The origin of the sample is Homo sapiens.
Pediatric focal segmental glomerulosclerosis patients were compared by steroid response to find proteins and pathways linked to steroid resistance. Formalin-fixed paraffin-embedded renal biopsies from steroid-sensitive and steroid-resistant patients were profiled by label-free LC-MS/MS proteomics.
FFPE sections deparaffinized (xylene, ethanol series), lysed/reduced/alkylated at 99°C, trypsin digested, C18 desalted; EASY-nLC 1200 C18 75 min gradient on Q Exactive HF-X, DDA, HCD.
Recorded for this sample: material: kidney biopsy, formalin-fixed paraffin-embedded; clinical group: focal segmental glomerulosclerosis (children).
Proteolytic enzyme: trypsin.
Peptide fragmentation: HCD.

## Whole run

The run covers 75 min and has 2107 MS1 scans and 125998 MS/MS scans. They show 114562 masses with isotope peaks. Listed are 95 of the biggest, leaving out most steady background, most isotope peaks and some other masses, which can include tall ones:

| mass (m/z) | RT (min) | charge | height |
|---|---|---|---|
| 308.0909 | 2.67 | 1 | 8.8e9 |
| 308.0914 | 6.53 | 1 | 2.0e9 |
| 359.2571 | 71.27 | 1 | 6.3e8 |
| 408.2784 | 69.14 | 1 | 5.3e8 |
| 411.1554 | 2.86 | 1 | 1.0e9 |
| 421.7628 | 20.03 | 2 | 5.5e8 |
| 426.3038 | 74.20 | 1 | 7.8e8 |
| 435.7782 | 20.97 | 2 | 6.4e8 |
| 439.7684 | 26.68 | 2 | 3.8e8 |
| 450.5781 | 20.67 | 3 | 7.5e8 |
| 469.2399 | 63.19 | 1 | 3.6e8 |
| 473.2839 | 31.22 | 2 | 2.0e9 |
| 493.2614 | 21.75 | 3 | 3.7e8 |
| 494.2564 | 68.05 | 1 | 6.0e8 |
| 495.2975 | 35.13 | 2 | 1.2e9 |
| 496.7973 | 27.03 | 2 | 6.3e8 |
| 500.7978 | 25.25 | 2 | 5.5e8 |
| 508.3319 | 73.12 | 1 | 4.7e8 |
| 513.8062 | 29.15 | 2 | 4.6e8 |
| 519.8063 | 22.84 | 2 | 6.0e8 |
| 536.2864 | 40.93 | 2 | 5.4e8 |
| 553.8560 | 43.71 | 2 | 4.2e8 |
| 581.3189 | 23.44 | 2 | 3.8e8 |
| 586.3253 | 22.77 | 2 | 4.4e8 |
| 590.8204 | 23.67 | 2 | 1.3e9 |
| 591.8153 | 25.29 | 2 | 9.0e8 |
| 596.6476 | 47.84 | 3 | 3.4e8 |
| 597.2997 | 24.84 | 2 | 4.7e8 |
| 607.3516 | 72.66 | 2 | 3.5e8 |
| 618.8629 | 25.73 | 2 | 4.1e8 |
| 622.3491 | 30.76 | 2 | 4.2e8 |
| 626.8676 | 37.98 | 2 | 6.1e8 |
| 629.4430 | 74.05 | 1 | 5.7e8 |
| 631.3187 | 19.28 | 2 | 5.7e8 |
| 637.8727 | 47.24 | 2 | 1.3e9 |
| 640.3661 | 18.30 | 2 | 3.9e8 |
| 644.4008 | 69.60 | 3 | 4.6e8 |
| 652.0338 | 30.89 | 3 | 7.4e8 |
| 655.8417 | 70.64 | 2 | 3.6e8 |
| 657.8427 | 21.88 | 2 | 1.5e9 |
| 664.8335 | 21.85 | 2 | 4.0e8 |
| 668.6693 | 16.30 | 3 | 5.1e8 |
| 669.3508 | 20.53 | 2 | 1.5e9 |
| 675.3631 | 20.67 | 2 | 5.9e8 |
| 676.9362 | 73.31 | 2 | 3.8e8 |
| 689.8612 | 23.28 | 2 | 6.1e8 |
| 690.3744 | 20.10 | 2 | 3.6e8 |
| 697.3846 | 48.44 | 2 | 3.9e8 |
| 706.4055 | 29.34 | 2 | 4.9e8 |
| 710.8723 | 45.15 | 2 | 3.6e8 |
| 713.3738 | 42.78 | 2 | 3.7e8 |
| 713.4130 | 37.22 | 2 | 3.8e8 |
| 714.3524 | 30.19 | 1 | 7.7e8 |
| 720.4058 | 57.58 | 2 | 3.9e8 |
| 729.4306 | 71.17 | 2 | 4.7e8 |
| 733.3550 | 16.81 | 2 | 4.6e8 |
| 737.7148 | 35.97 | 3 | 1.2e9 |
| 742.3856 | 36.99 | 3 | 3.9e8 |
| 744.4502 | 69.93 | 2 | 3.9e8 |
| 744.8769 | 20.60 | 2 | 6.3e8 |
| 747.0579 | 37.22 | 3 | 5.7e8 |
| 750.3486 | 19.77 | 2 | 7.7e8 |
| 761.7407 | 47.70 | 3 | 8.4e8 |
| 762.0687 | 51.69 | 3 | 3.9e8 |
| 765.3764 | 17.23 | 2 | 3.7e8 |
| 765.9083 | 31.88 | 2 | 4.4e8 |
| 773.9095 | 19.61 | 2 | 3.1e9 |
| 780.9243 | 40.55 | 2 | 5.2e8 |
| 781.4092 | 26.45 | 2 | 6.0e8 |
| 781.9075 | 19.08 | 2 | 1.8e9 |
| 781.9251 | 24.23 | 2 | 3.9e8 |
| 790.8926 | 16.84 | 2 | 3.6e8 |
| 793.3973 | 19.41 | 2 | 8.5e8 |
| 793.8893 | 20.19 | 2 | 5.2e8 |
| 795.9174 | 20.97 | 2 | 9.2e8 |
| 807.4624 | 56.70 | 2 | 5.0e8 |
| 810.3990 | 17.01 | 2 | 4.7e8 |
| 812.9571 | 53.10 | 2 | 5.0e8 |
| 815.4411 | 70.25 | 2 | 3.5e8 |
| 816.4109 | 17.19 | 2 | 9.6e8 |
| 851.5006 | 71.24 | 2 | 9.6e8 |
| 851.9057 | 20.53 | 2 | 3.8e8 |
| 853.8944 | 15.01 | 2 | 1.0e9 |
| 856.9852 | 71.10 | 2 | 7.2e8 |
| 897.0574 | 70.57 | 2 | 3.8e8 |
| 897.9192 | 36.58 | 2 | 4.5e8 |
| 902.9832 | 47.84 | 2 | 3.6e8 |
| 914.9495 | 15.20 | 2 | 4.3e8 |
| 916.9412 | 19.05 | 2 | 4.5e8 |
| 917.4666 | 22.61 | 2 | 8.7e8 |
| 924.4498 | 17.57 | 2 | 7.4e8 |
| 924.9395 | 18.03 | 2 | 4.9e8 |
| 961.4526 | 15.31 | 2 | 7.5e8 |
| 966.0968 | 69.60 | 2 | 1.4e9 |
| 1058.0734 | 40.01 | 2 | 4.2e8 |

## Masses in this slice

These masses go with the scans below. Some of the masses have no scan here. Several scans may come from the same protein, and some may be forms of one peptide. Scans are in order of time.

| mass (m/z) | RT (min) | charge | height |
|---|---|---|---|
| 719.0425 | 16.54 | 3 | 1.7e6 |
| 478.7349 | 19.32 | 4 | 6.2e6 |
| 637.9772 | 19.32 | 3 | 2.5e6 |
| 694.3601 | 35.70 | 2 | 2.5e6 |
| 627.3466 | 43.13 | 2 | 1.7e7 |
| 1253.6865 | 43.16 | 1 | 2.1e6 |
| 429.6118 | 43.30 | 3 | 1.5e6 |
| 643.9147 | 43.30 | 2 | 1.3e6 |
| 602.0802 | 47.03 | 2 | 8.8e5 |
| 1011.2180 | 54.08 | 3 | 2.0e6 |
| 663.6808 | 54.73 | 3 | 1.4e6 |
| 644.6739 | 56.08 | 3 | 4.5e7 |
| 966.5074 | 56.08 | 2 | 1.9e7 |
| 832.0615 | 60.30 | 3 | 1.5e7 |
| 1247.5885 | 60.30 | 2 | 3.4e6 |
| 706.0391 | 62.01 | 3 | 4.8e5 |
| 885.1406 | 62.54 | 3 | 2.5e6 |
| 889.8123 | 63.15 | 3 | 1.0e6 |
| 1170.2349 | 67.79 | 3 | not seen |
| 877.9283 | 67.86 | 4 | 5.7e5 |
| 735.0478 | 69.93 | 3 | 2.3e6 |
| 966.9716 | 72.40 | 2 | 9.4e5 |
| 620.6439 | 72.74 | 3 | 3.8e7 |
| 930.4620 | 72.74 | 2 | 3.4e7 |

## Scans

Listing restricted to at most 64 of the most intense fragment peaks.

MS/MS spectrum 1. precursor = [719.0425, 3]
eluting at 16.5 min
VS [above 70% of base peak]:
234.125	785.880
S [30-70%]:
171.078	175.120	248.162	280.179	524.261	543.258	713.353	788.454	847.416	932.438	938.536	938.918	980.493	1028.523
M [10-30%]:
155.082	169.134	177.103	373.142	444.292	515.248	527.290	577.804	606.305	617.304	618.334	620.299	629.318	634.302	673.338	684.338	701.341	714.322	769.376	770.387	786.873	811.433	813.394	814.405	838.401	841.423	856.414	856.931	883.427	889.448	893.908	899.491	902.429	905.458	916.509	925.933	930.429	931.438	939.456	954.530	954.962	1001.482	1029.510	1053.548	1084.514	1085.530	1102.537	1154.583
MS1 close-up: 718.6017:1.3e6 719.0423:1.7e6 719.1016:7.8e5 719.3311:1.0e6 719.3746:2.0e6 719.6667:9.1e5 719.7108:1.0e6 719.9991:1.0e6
Peptide: HK[+14.0157]VYAC[+57.0215]EVTHQGLSSPVTK - 80%; alternatively HKVYAC[+57.0215]E[+14.0157]VTHQGLSSPVTK - 5%; alternatively another sequence or form - 15%
From: Immunoglobulin kappa light chain (P0DOX7) (or a close relative)
Interpreted peaks, assuming the first: [(543.26, "b9-NH3(2+)"), (248.16, "y2"), (788.45, "y8"), (713.35, "parent-NH3(3+)"), (847.42, "b15-H2O(2+)"), (280.18, "b2"), (902.43, "b7"), (916.51, "y9"), (684.34, "b11(2+)"), (618.33, "y6"), (527.29, "y10(2+)"), (856.41, "b15(2+)"), (769.38, "b13(2+)"), (899.49, "y9-NH3"), (1001.48, "b8"), (1102.54, "b9"), (620.30, "b10(2+)"), (577.80, "y11(2+)"), (1084.51, "b9-H2O")]

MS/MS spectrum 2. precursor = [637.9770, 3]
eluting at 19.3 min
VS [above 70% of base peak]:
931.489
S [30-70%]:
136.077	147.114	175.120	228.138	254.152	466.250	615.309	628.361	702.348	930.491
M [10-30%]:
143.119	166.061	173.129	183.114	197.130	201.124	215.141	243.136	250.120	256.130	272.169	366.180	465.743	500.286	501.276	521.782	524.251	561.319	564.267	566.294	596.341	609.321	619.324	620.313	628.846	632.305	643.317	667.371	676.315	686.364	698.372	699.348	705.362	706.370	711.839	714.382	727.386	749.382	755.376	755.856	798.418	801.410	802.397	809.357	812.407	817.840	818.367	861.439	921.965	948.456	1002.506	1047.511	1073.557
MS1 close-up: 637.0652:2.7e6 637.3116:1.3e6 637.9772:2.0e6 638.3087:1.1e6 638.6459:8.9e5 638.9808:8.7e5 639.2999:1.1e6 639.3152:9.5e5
Peptide: [+27.9949]-LNFSHGTHEYHAETIK - 85%; alternatively another sequence or form - 15%
From: Pyruvate kinase PKM (PKM, P14618)
Interpreted peaks: [(147.11, "y1"), (136.08, "immonium Y"), (228.14, "a2"), (256.13, "b2"), (561.32, "y5"), (817.84, "b14-H2O(2+)"), (711.84, "y12(2+)"), (632.31, "parent-NH3(3+)"), (861.44, "y7"), (698.37, "y6"), (643.32, "y11(2+)"), (564.27, "y9(2+)")]

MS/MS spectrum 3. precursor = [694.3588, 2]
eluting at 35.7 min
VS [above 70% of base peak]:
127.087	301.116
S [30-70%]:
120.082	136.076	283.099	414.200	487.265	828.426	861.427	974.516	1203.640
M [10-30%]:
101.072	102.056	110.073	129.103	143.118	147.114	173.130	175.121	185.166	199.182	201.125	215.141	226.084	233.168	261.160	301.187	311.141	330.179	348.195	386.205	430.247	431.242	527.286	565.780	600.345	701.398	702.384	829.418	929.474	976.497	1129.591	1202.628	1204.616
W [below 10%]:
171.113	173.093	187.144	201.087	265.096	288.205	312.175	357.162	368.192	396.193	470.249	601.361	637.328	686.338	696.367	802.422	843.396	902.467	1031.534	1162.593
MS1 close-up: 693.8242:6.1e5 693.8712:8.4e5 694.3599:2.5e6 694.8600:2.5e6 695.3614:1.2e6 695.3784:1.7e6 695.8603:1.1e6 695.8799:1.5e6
Peptide: [+27.9949]-NTGIIC[+57.0215]TIGPASR - 85%; alternatively another sequence or form - 15%
From: Pyruvate kinase PKM (PKM, P14618)
Interpreted peaks: [(301.12, "b3"), (974.52, "y9"), (861.43, "y8"), (487.27, "y5"), (414.20, "b4"), (701.40, "y7"), (430.25, "y4"), (175.12, "y1"), (600.35, "y6"), (143.12, "int GI-CO"), (527.29, "b5"), (226.08, "b2-H2O"), (386.21, "a4"), (215.14, "int TI"), (171.11, "int GI"), (396.19, "b4-H2O"), (187.14, "int TI-CO")]

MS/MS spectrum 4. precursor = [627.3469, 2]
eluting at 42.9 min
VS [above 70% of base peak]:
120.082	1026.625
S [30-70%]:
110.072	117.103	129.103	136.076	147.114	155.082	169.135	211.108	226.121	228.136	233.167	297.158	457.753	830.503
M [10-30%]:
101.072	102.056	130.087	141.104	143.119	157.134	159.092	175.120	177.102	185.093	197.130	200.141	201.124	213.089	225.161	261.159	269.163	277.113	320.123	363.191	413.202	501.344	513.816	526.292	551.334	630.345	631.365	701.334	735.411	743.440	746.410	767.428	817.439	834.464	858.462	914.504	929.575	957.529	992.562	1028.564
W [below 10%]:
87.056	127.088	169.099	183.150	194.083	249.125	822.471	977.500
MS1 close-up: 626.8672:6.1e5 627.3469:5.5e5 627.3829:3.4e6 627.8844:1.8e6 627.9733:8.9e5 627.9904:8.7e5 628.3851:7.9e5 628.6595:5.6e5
Peptide: PGAAVDLPAVSEK - 99%
From: Pyruvate kinase PKM (PKM, P14618)
Interpreted peaks: [(129.10, "y1-H2O"), (226.12, "b3"), (147.11, "y1"), (155.08, "b2"), (297.16, "b4"), (630.35, "y6"), (130.09, "y1-NH3"), (858.46, "y8"), (743.44, "y7"), (1028.56, "y10"), (102.06, "immonium E"), (363.19, "y3"), (957.53, "y9"), (269.16, "a4"), (127.09, "a2")]

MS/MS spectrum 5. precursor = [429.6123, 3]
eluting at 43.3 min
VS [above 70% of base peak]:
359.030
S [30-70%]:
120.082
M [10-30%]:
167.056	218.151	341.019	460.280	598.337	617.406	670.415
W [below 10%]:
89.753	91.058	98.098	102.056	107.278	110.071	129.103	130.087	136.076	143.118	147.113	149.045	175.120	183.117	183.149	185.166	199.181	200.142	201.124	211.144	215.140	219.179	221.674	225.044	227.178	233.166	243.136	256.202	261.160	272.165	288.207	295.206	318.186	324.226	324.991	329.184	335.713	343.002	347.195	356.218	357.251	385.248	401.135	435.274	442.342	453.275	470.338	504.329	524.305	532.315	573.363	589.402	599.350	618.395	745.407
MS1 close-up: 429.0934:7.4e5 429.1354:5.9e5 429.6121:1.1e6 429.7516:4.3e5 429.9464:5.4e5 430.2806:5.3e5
Peptide: IK[+14.0157]TLFPLIEAK - 85%; alternatively another sequence or form - 15%
From: X-ray repair cross-complementing protein 5 (XRCC5, P13010)
Interpreted peaks: [(120.08, "immonium F"), (460.28, "y4"), (670.42, "y6"), (617.41, "b5"), (218.15, "y2"), (470.34, "b4"), (335.71, "y6(2+)"), (573.36, "y5"), (129.10, "y1-H2O"), (329.18, "y3-H2O"), (147.11, "y1"), (347.20, "y3"), (453.28, "int PLIE"), (357.25, "b3"), (130.09, "y1-NH3"), (442.34, "a4"), (356.22, "int LIE"), (102.06, "immonium E"), (200.14, "y2-H2O"), (201.12, "y2-NH3"), (256.20, "b2")]

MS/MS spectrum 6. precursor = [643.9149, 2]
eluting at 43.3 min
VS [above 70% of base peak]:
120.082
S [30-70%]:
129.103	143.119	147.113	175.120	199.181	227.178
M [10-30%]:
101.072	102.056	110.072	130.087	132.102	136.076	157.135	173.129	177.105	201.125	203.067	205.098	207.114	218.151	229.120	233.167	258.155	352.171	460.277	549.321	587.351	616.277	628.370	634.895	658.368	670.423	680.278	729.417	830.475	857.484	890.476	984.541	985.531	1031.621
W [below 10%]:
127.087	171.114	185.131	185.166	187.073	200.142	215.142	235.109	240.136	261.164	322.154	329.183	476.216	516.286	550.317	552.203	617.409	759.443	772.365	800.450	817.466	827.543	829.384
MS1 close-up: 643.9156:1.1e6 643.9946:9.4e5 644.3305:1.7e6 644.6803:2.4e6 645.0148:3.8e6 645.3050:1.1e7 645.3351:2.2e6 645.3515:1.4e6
The same neutral mass as scan 5, at another charge and at about the same time. Recurring here: scan 5's b5, y1, y2, y4 and y6.
Peptide: IK[+14.0157]TLFPLIEAK - 85%; alternatively another sequence or form - 15%
From: X-ray repair cross-complementing protein 5 (XRCC5, P13010)
Interpreted peaks: [(120.08, "immonium F"), (129.10, "y1-H2O"), (147.11, "y1"), (201.13, "y2-NH3"), (218.15, "y2"), (670.42, "y6"), (102.06, "immonium E"), (1031.62, "y9"), (130.09, "y1-NH3"), (634.90, "parent-H2O(2+)"), (460.28, "y4"), (800.45, "y7-NH3"), (827.54, "b7"), (329.18, "y3-H2O"), (617.41, "b5"), (200.14, "y2-H2O")]

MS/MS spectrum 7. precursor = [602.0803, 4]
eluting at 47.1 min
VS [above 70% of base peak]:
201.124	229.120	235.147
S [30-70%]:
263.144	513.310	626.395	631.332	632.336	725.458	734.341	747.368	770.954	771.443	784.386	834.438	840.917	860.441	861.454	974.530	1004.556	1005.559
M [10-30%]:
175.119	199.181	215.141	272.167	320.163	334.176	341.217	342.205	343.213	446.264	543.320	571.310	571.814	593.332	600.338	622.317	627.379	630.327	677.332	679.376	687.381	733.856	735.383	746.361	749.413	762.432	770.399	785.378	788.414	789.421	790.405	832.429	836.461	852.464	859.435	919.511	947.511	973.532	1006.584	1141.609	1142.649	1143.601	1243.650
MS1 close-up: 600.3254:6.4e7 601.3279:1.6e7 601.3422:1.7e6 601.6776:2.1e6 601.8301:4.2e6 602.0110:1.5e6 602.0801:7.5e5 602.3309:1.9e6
Peptide: K[+14.0157]GDVVIVLTGWRPGSGFTNTMR - 30%; alternatively KGD[+14.0157]VVIVLTGWRPGSGFTNTMR - 10%; alternatively another sequence or form - 60%
From: Pyruvate kinase PKM (PKM, P14618), if the peptide is right
Interpreted peaks, assuming the first: [(626.40, "b6"), (784.39, "y14(2+)"), (725.46, "b7"), (513.31, "b5"), (840.92, "y15(2+)"), (733.86, "y13(2+)"), (175.12, "y1")]

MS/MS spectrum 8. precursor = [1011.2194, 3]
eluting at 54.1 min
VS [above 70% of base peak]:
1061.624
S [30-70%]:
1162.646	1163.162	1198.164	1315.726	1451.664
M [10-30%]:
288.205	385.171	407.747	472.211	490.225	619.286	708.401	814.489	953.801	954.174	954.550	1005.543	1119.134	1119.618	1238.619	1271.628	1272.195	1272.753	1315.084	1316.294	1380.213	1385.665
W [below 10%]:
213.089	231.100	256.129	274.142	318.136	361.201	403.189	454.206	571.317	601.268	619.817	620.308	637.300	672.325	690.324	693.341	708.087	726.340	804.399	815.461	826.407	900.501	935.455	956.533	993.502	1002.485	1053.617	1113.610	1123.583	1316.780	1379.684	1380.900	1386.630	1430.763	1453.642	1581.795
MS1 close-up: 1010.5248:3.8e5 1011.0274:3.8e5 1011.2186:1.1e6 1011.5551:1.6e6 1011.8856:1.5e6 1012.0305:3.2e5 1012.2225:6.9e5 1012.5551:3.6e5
Peptide: TATESFASDPILYRPVAVALDTK[+14.0157]GPEIR - 35%; alternatively another sequence or form - 65%
From: Pyruvate kinase PKM (PKM, P14618), if the peptide is right
Interpreted peaks: [(1061.62, "y19(2+)"), (1198.16, "y22(2+)"), (1162.65, "y21(2+)"), (814.49, "y7"), (288.21, "y2"), (472.21, "b5-H2O"), (1119.13, "y20(2+)"), (407.75, "y7(2+)"), (1005.54, "parent-NH3(3+)"), (385.17, "b4-H2O"), (256.13, "b3-H2O"), (274.14, "b3"), (403.19, "b4"), (571.32, "y5"), (1113.61, "y10")]

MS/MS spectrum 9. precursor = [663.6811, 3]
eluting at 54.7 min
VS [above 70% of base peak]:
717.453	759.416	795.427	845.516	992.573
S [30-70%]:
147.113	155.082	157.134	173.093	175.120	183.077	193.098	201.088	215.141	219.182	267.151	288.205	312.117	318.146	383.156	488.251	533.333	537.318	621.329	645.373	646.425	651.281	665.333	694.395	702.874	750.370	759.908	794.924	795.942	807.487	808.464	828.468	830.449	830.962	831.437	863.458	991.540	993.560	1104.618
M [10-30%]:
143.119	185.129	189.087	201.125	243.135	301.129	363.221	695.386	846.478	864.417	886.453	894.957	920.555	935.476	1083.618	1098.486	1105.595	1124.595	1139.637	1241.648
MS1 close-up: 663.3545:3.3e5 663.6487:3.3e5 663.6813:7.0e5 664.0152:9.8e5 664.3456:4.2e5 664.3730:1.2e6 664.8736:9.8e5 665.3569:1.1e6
Peptide: EAEAAIYHLQLFE[+57.0215]ELR - 40%; alternatively EAEAAIYHLQLFEE[+57.0215]LR - 35%; alternatively another sequence or form - 25%
From: Pyruvate kinase PKM (PKM, P14618), if the peptide is right
Interpreted peaks, assuming the first: [(795.43, "y12(2+) isotope"), (759.42, "y11(2+)"), (794.92, "y12(2+)"), (702.87, "y10(2+)"), (173.09, "a2"), (175.12, "y1"), (312.12, "b3-H2O"), (830.45, "y13(2+)"), (183.08, "b2-H2O"), (201.09, "b2"), (288.21, "y2"), (383.16, "b4-H2O"), (991.54, "y7"), (1104.62, "y8"), (750.37, "y5"), (621.33, "y9(2+)"), (863.46, "y6"), (1241.65, "y9"), (894.96, "y14(2+)"), (886.45, "y14-NH3(2+)")]

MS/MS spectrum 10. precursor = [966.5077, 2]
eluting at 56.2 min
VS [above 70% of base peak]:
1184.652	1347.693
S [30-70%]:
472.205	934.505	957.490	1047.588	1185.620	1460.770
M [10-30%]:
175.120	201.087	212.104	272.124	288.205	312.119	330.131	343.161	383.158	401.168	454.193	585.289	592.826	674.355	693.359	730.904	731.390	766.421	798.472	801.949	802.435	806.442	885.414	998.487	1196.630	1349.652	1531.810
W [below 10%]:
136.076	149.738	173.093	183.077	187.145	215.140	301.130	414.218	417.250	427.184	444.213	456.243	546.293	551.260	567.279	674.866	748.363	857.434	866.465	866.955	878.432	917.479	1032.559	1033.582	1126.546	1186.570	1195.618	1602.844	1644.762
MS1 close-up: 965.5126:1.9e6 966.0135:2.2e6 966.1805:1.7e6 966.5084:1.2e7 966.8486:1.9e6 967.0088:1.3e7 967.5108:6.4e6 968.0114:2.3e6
Peptide: EAEAAIYHLQLFEELR - 99%
From: Pyruvate kinase PKM (PKM, P14618)
Interpreted peaks: [(1347.69, "y10"), (1184.65, "y9"), (1047.59, "y8"), (472.21, "b5"), (934.51, "y7"), (957.49, "parent-H2O(2+)"), (1460.77, "y11"), (288.21, "y2"), (383.16, "b4-H2O"), (454.19, "b5-H2O"), (272.12, "int AEA"), (806.44, "y6"), (885.41, "b8"), (1531.81, "y12"), (585.29, "b6"), (674.36, "y10(2+)"), (201.09, "b2"), (330.13, "b3"), (401.17, "b4"), (592.83, "y9(2+)"), (693.36, "y5"), (175.12, "y1"), (998.49, "b9"), (801.95, "y13(2+)"), (766.42, "y12(2+)"), (343.16, "int AEAA"), (730.90, "y11(2+)"), (312.12, "b3-H2O"), (417.25, "y3"), (444.21, "a5"), (546.29, "y4"), (1126.55, "b10"), (301.13, "int YH"), (748.36, "b7"), (866.47, "y14(2+)"), (414.22, "int IYH"), (183.08, "b2-H2O"), (917.48, "y7-NH3"), (1602.84, "y13"), (567.28, "b6-H2O"), (136.08, "immonium Y"), (173.09, "a2")]

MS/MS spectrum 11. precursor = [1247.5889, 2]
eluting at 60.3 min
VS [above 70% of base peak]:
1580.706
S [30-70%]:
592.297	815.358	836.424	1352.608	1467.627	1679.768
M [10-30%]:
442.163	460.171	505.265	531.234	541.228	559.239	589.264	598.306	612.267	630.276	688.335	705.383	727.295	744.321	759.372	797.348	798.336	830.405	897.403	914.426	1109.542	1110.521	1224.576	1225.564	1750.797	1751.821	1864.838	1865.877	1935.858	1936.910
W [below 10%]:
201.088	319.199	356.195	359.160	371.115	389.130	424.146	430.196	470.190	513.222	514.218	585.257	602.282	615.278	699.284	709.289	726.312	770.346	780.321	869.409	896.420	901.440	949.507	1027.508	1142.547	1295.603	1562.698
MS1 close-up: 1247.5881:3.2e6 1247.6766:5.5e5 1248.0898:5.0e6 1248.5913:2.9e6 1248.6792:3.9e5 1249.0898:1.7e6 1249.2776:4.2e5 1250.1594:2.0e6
Peptide: AEGSDVANAVLDGADC[+57.0215]IMLSGETAK - 99%
From: Pyruvate kinase PKM (PKM, P14618)
Interpreted peaks: [(592.30, "y6"), (836.42, "y8"), (815.36, "b9"), (705.38, "y7"), (798.34, "b9-NH3"), (541.23, "b6-H2O"), (505.27, "y5"), (1224.58, "y11"), (1109.54, "y10"), (727.30, "b8-NH3"), (559.24, "b6"), (914.43, "b10"), (442.16, "b5-H2O"), (460.17, "b5"), (630.28, "b7"), (897.40, "b10-NH3"), (744.32, "b8"), (612.27, "b7-H2O"), (1110.52, "y22-NH3(2+)"), (797.35, "b9-H2O"), (1295.60, "y12"), (319.20, "y3"), (356.20, "int VANA"), (949.51, "y9"), (201.09, "b2"), (726.31, "b8-H2O"), (389.13, "int EGSD"), (896.42, "b10-H2O"), (1142.55, "b12"), (602.28, "a7"), (359.16, "int GSDV"), (1027.51, "b11")]

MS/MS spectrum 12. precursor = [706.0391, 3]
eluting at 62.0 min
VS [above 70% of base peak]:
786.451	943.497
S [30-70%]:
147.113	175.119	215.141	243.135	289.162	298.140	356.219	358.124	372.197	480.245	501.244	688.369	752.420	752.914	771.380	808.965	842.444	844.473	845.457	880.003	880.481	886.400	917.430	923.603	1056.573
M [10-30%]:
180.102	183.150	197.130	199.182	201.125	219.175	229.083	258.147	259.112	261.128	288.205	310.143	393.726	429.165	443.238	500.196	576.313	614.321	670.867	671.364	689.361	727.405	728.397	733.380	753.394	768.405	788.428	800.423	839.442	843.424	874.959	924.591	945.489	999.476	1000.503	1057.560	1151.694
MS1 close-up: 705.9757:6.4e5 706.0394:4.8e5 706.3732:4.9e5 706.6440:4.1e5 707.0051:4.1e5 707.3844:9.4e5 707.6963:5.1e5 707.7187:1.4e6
Peptide: [+27.9949]-EAEAAIYHLQLFEELRR - 40%; alternatively another sequence or form - 60%
From: Pyruvate kinase PKM (PKM, P14618), if the peptide is right
Interpreted peaks: [(844.47, "y13(2+)"), (880.00, "y14(2+)"), (752.42, "y11(2+)"), (175.12, "y1"), (358.12, "b3"), (808.97, "y12(2+)"), (429.17, "b4"), (229.08, "b2"), (671.36, "y10(2+) isotope"), (800.42, "y12-NH3(2+)"), (670.87, "y10(2+)"), (500.20, "b5")]

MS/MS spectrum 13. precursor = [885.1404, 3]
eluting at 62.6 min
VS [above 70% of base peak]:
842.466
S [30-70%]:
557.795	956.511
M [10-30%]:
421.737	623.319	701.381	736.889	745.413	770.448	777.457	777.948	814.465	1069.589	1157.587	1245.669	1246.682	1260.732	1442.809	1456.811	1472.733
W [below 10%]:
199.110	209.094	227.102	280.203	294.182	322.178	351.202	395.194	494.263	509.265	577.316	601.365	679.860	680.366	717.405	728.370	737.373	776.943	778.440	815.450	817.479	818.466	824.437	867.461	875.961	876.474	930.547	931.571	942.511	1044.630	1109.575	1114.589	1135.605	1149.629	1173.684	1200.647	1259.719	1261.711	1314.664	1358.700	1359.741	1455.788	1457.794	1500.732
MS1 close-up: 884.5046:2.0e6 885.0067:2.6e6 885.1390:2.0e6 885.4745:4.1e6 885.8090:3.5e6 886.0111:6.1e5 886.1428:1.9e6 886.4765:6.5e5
Peptide: EPLPPIQQHIWNMLNPPAEVTTK - 99%
From: X-ray repair cross-complementing protein 5 (XRCC5, P13010)
Interpreted peaks: [(842.47, "y8"), (956.51, "y9"), (1157.59, "y20(2+)"), (745.41, "y7"), (421.74, "y8(2+)"), (1069.59, "y10"), (395.19, "int PPAE"), (494.26, "int PPAEV"), (199.11, "a2"), (577.32, "y5"), (209.09, "b2-H2O"), (227.10, "b2"), (1200.65, "y11"), (1500.73, "y13"), (1314.66, "y12"), (824.44, "y8-H2O"), (322.18, "b3-H2O"), (717.41, "int PIQQHI"), (875.96, "y15(2+)"), (1135.61, "b10-H2O"), (728.37, "y7-NH3")]

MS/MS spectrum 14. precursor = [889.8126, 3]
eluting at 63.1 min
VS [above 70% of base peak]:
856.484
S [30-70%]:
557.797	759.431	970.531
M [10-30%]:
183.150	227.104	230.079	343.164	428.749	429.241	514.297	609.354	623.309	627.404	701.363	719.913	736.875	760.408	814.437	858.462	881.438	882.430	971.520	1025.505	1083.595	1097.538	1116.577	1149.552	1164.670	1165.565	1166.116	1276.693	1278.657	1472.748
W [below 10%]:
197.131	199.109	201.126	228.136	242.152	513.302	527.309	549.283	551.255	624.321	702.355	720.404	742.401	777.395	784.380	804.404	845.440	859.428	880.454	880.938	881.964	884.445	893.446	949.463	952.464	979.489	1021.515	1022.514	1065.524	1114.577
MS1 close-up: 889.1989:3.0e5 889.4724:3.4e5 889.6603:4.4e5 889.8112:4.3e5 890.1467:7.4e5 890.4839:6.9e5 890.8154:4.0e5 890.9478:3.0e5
Peptide: EPLPPIQQHIWNMLNPPAE[+14.0157]VTTK - 30%; alternatively EPLPPIQQHIWNMLNPPAEVTTK[+14.0157] - 5%; alternatively another sequence or form - 65%
From: X-ray repair cross-complementing protein 5 (XRCC5, P13010), if the peptide is right
Interpreted peaks, assuming the first: [(856.48, "y8"), (970.53, "y9"), (759.43, "y7"), (428.75, "y8(2+)"), (1083.60, "y10"), (814.44, "y14(2+)"), (227.10, "b2"), (742.40, "y7-NH3"), (199.11, "a2")]

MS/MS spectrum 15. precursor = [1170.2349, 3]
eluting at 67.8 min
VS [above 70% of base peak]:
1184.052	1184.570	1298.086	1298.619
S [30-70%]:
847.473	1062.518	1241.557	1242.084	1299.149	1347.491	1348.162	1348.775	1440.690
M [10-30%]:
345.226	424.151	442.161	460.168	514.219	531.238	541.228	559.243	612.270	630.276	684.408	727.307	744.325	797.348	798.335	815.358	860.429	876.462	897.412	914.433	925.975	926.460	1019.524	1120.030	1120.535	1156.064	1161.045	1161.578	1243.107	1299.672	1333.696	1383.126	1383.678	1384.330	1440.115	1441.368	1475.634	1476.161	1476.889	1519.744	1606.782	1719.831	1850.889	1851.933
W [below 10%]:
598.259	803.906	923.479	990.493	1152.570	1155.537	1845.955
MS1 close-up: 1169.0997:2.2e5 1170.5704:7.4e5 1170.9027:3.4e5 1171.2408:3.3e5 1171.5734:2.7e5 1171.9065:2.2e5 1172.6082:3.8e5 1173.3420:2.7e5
Compared with scan 11, the neutral mass is about 1014.52 Da heavier. Shared peaks include that scan's b5, b6, b7, b8, b9 and b10. Shifted by that mass: that scan's y3 to 1333.70 (y12 here), y6 to 1606.78 (y15 here).
Peptide: AEGSDVANAVLDGADC[+57.0215]IMLSGETAK[+14.0157]GDYPLEAVR - 80%; alternatively AEGSDVANAVLDGADC[+57.0215]IMLSGE[+14.0157]TAKGDYPLEAVR - 5%; alternatively another sequence or form - 15%
From: Pyruvate kinase PKM (PKM, P14618)
Interpreted peaks, assuming the first: [(1184.05, "y22(2+)"), (847.47, "y7"), (1062.52, "y19(2+)"), (815.36, "b9"), (798.34, "b9-NH3"), (1120.54, "y20(2+) isotope"), (1606.78, "y15"), (460.17, "b5"), (559.24, "b6"), (1019.52, "y9"), (541.23, "b6-H2O"), (727.31, "b8-NH3"), (684.41, "y6"), (914.43, "b10"), (442.16, "b5-H2O"), (925.98, "y17(2+)"), (630.28, "b7"), (1120.03, "y20(2+)"), (1333.70, "y12"), (897.41, "b10-NH3"), (744.33, "b8"), (797.35, "b9-H2O"), (612.27, "b7-H2O"), (345.23, "y3"), (803.91, "y15(2+)"), (1155.54, "y21(2+)")]

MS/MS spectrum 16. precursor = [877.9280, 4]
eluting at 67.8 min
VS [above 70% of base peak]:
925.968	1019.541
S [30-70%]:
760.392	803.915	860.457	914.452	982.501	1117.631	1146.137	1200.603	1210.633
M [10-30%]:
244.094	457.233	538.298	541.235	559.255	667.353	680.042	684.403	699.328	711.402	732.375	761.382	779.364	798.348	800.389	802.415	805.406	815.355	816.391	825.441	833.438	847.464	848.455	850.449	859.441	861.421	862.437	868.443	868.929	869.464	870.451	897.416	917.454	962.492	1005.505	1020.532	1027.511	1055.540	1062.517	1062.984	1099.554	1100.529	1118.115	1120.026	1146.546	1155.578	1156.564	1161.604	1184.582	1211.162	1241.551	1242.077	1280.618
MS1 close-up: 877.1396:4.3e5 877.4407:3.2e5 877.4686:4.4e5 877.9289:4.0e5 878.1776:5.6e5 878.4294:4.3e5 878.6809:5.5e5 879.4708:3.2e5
Peptide: AEGSDVANAVLDGADC[+57.0215]IMLSGETAK[+14.0157]GDYPLEAVR - 35%; alternatively another sequence or form - 65%
From: Pyruvate kinase PKM (PKM, P14618), if the peptide is right
Interpreted peaks: [(925.97, "y17(2+)"), (860.46, "y16(2+)"), (803.92, "y15(2+)"), (760.39, "y14(2+)"), (982.50, "y18(2+)"), (1146.55, "y33(3+)"), (815.36, "b9"), (847.46, "y7"), (1062.52, "y19(2+)"), (1120.03, "y20(2+)"), (667.35, "y12(2+)"), (457.23, "y4-NH3"), (1027.51, "b11"), (244.09, "int DGA"), (1155.58, "y21(2+)"), (1161.60, "y10"), (541.24, "b6-H2O"), (917.45, "y17-NH3(2+)"), (962.49, "y8"), (684.40, "y6")]

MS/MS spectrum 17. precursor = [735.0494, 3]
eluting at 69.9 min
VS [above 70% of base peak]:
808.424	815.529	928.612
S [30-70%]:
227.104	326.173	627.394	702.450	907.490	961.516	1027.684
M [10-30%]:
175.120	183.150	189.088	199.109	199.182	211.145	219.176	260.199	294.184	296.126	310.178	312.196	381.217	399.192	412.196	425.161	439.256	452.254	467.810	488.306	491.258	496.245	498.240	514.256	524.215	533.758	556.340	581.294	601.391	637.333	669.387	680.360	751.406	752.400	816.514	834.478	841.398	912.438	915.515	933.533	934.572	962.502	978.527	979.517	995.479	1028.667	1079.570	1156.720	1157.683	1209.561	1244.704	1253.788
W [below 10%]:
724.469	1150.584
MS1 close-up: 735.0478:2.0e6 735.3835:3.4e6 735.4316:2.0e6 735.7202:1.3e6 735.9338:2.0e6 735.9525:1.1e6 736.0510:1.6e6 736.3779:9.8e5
Peptide: [+27.9949]-LAPITSDPTEATAVGAVEASFK - 85%; alternatively another sequence or form - 15%
From: Pyruvate kinase PKM (PKM, P14618)
Interpreted peaks: [(808.42, "y8"), (907.49, "y9"), (961.52, "y10-NH3"), (514.26, "int PITSD"), (978.53, "y10"), (751.41, "y7"), (310.18, "b3"), (680.36, "y6"), (381.22, "y3"), (452.25, "y4"), (581.29, "y5"), (1079.57, "y11"), (294.18, "y2"), (399.19, "int PTEA")]

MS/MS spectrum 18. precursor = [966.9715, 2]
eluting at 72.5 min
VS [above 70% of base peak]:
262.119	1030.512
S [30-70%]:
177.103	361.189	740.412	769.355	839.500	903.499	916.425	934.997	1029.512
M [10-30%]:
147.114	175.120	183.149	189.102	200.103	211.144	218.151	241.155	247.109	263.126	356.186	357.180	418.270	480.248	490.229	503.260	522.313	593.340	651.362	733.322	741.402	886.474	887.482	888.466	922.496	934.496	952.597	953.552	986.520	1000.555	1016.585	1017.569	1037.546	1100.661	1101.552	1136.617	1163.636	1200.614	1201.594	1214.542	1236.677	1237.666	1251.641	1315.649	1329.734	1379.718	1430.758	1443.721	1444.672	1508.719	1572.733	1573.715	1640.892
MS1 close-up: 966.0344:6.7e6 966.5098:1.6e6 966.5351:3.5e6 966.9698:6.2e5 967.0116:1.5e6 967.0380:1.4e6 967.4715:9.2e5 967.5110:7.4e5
Peptide: [+57.0215]-FGVEQDVDM[+15.9949]VFASFIR - 75%; alternatively another sequence or form - 25%
From: Pyruvate kinase PKM (PKM, P14618), if the peptide is right
Interpreted peaks: [(262.12, "b2"), (177.10, "a1"), (740.41, "y6"), (361.19, "b3"), (593.34, "y5"), (1101.55, "y9"), (1037.55, "y9-CH4SO"), (1251.64, "y11-CH4SO"), (1572.73, "y13"), (733.32, "b6"), (490.23, "b4"), (522.31, "y4"), (1315.65, "y11"), (175.12, "y1"), (1136.62, "y10-CH4SO"), (1200.61, "y10"), (986.52, "y8"), (1443.72, "y12"), (357.18, "int VEQ")]

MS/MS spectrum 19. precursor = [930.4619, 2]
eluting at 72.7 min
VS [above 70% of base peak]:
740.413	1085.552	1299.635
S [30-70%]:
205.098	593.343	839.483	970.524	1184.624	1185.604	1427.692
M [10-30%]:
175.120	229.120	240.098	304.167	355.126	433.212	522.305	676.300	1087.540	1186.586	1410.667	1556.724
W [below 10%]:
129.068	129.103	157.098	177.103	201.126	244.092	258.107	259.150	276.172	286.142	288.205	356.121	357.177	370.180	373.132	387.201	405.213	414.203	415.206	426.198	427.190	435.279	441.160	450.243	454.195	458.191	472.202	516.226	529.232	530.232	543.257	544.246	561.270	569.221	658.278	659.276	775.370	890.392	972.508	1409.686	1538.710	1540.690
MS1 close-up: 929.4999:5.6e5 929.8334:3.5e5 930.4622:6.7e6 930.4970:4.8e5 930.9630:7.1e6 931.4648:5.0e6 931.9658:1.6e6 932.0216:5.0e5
Peptide: FGVEQDVDMVFASFIR - 99%
From: Pyruvate kinase PKM (PKM, P14618)
Interpreted peaks: [(1085.55, "y9"), (740.41, "y6"), (1299.64, "y11"), (970.52, "y8"), (1184.62, "y10"), (839.48, "y7"), (205.10, "b2"), (1427.69, "y12"), (593.34, "y5"), (304.17, "b3"), (522.31, "y4"), (1410.67, "y12-NH3"), (433.21, "b4"), (175.12, "y1"), (676.30, "b6"), (229.12, "int VE"), (435.28, "y3"), (405.21, "a4"), (286.14, "int GVE"), (129.10, "int GV-CO"), (157.10, "int GV"), (561.27, "b5"), (244.09, "int QD"), (288.21, "y2"), (1409.69, "y12-H2O"), (544.25, "b5-NH3"), (890.39, "b8"), (659.28, "b6-NH3"), (658.28, "b6-H2O"), (415.21, "b4-H2O"), (201.13, "int VE-CO"), (276.17, "a3"), (357.18, "int VEQ"), (177.10, "a2"), (458.19, "int QDVD"), (543.26, "b5-H2O"), (775.37, "b7"), (414.20, "int GVEQ")]

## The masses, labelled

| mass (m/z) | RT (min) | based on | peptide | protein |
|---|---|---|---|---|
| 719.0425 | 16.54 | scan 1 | HK[+14.0157]VYAC[+57.0215]EVTHQGLSSPVTK (site uncertain) | Immunoglobulin kappa light chain (P0DOX7) (or a close relative) |
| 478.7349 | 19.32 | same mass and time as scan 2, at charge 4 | [+27.9949]-LNFSHGTHEYHAETIK | PKM |
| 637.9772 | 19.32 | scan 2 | [+27.9949]-LNFSHGTHEYHAETIK | PKM |
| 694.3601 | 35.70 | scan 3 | [+27.9949]-NTGIIC[+57.0215]TIGPASR | PKM |
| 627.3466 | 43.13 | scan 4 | PGAAVDLPAVSEK | PKM |
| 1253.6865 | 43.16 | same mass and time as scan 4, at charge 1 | PGAAVDLPAVSEK | PKM |
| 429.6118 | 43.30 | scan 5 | IK[+14.0157]TLFPLIEAK | XRCC5 |
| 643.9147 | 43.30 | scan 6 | IK[+14.0157]TLFPLIEAK | XRCC5 |
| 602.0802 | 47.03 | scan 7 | K[+14.0157]GDVVIVLTGWRPGSGFTNTMR (only a guess) | PKM, if the peptide is right |
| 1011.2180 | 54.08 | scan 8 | TATESFASDPILYRPVAVALDTK[+14.0157]GPEIR (only a guess) | PKM, if the peptide is right |
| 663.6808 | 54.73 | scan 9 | EAEAAIYHLQLFE[+57.0215]ELR (only a guess) | PKM, if the peptide is right |
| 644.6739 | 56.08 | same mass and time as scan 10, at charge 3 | EAEAAIYHLQLFEELR | PKM |
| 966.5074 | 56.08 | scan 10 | EAEAAIYHLQLFEELR | PKM |
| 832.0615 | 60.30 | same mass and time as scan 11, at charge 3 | AEGSDVANAVLDGADC[+57.0215]IMLSGETAK | PKM |
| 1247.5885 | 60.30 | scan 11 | AEGSDVANAVLDGADC[+57.0215]IMLSGETAK | PKM |
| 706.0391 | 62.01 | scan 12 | [+27.9949]-EAEAAIYHLQLFEELRR (only a guess) | PKM, if the peptide is right |
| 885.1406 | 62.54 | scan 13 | EPLPPIQQHIWNMLNPPAEVTTK | XRCC5 |
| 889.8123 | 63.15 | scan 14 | EPLPPIQQHIWNMLNPPAE[+14.0157]VTTK (only a guess) | XRCC5, if the peptide is right |
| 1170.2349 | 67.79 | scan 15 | AEGSDVANAVLDGADC[+57.0215]IMLSGETAK[+14.0157]GDYPLEAVR (site uncertain) | PKM |
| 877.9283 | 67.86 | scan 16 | AEGSDVANAVLDGADC[+57.0215]IMLSGETAK[+14.0157]GDYPLEAVR (only a guess) | PKM, if the peptide is right |
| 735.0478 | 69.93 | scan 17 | [+27.9949]-LAPITSDPTEATAVGAVEASFK | PKM |
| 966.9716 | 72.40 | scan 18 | [+57.0215]-FGVEQDVDM[+15.9949]VFASFIR (uncertain) | PKM, if the peptide is right |
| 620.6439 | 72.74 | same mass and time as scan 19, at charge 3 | FGVEQDVDMVFASFIR | PKM |
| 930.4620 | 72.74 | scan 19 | FGVEQDVDMVFASFIR | PKM |

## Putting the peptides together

- Scans 2, 3, 4, 10, 11, 15, 17 and 19: 8 peptides of Pyruvate kinase PKM (PKM, P14618). These scans cover residues 44-56, 74-89, 212-224, 231-246, 343-376, 384-399 and 401-422 of its 531 residues. Scans 7, 8, 9, 12, 16 and 18 may belong here too.
- Scans 5, 6 and 13: 2 peptides of X-ray repair cross-complementing protein 5 (XRCC5, P13010). These scans cover residues 503-525 and 533-543 of its 732 residues. Scan 14 may belong here too.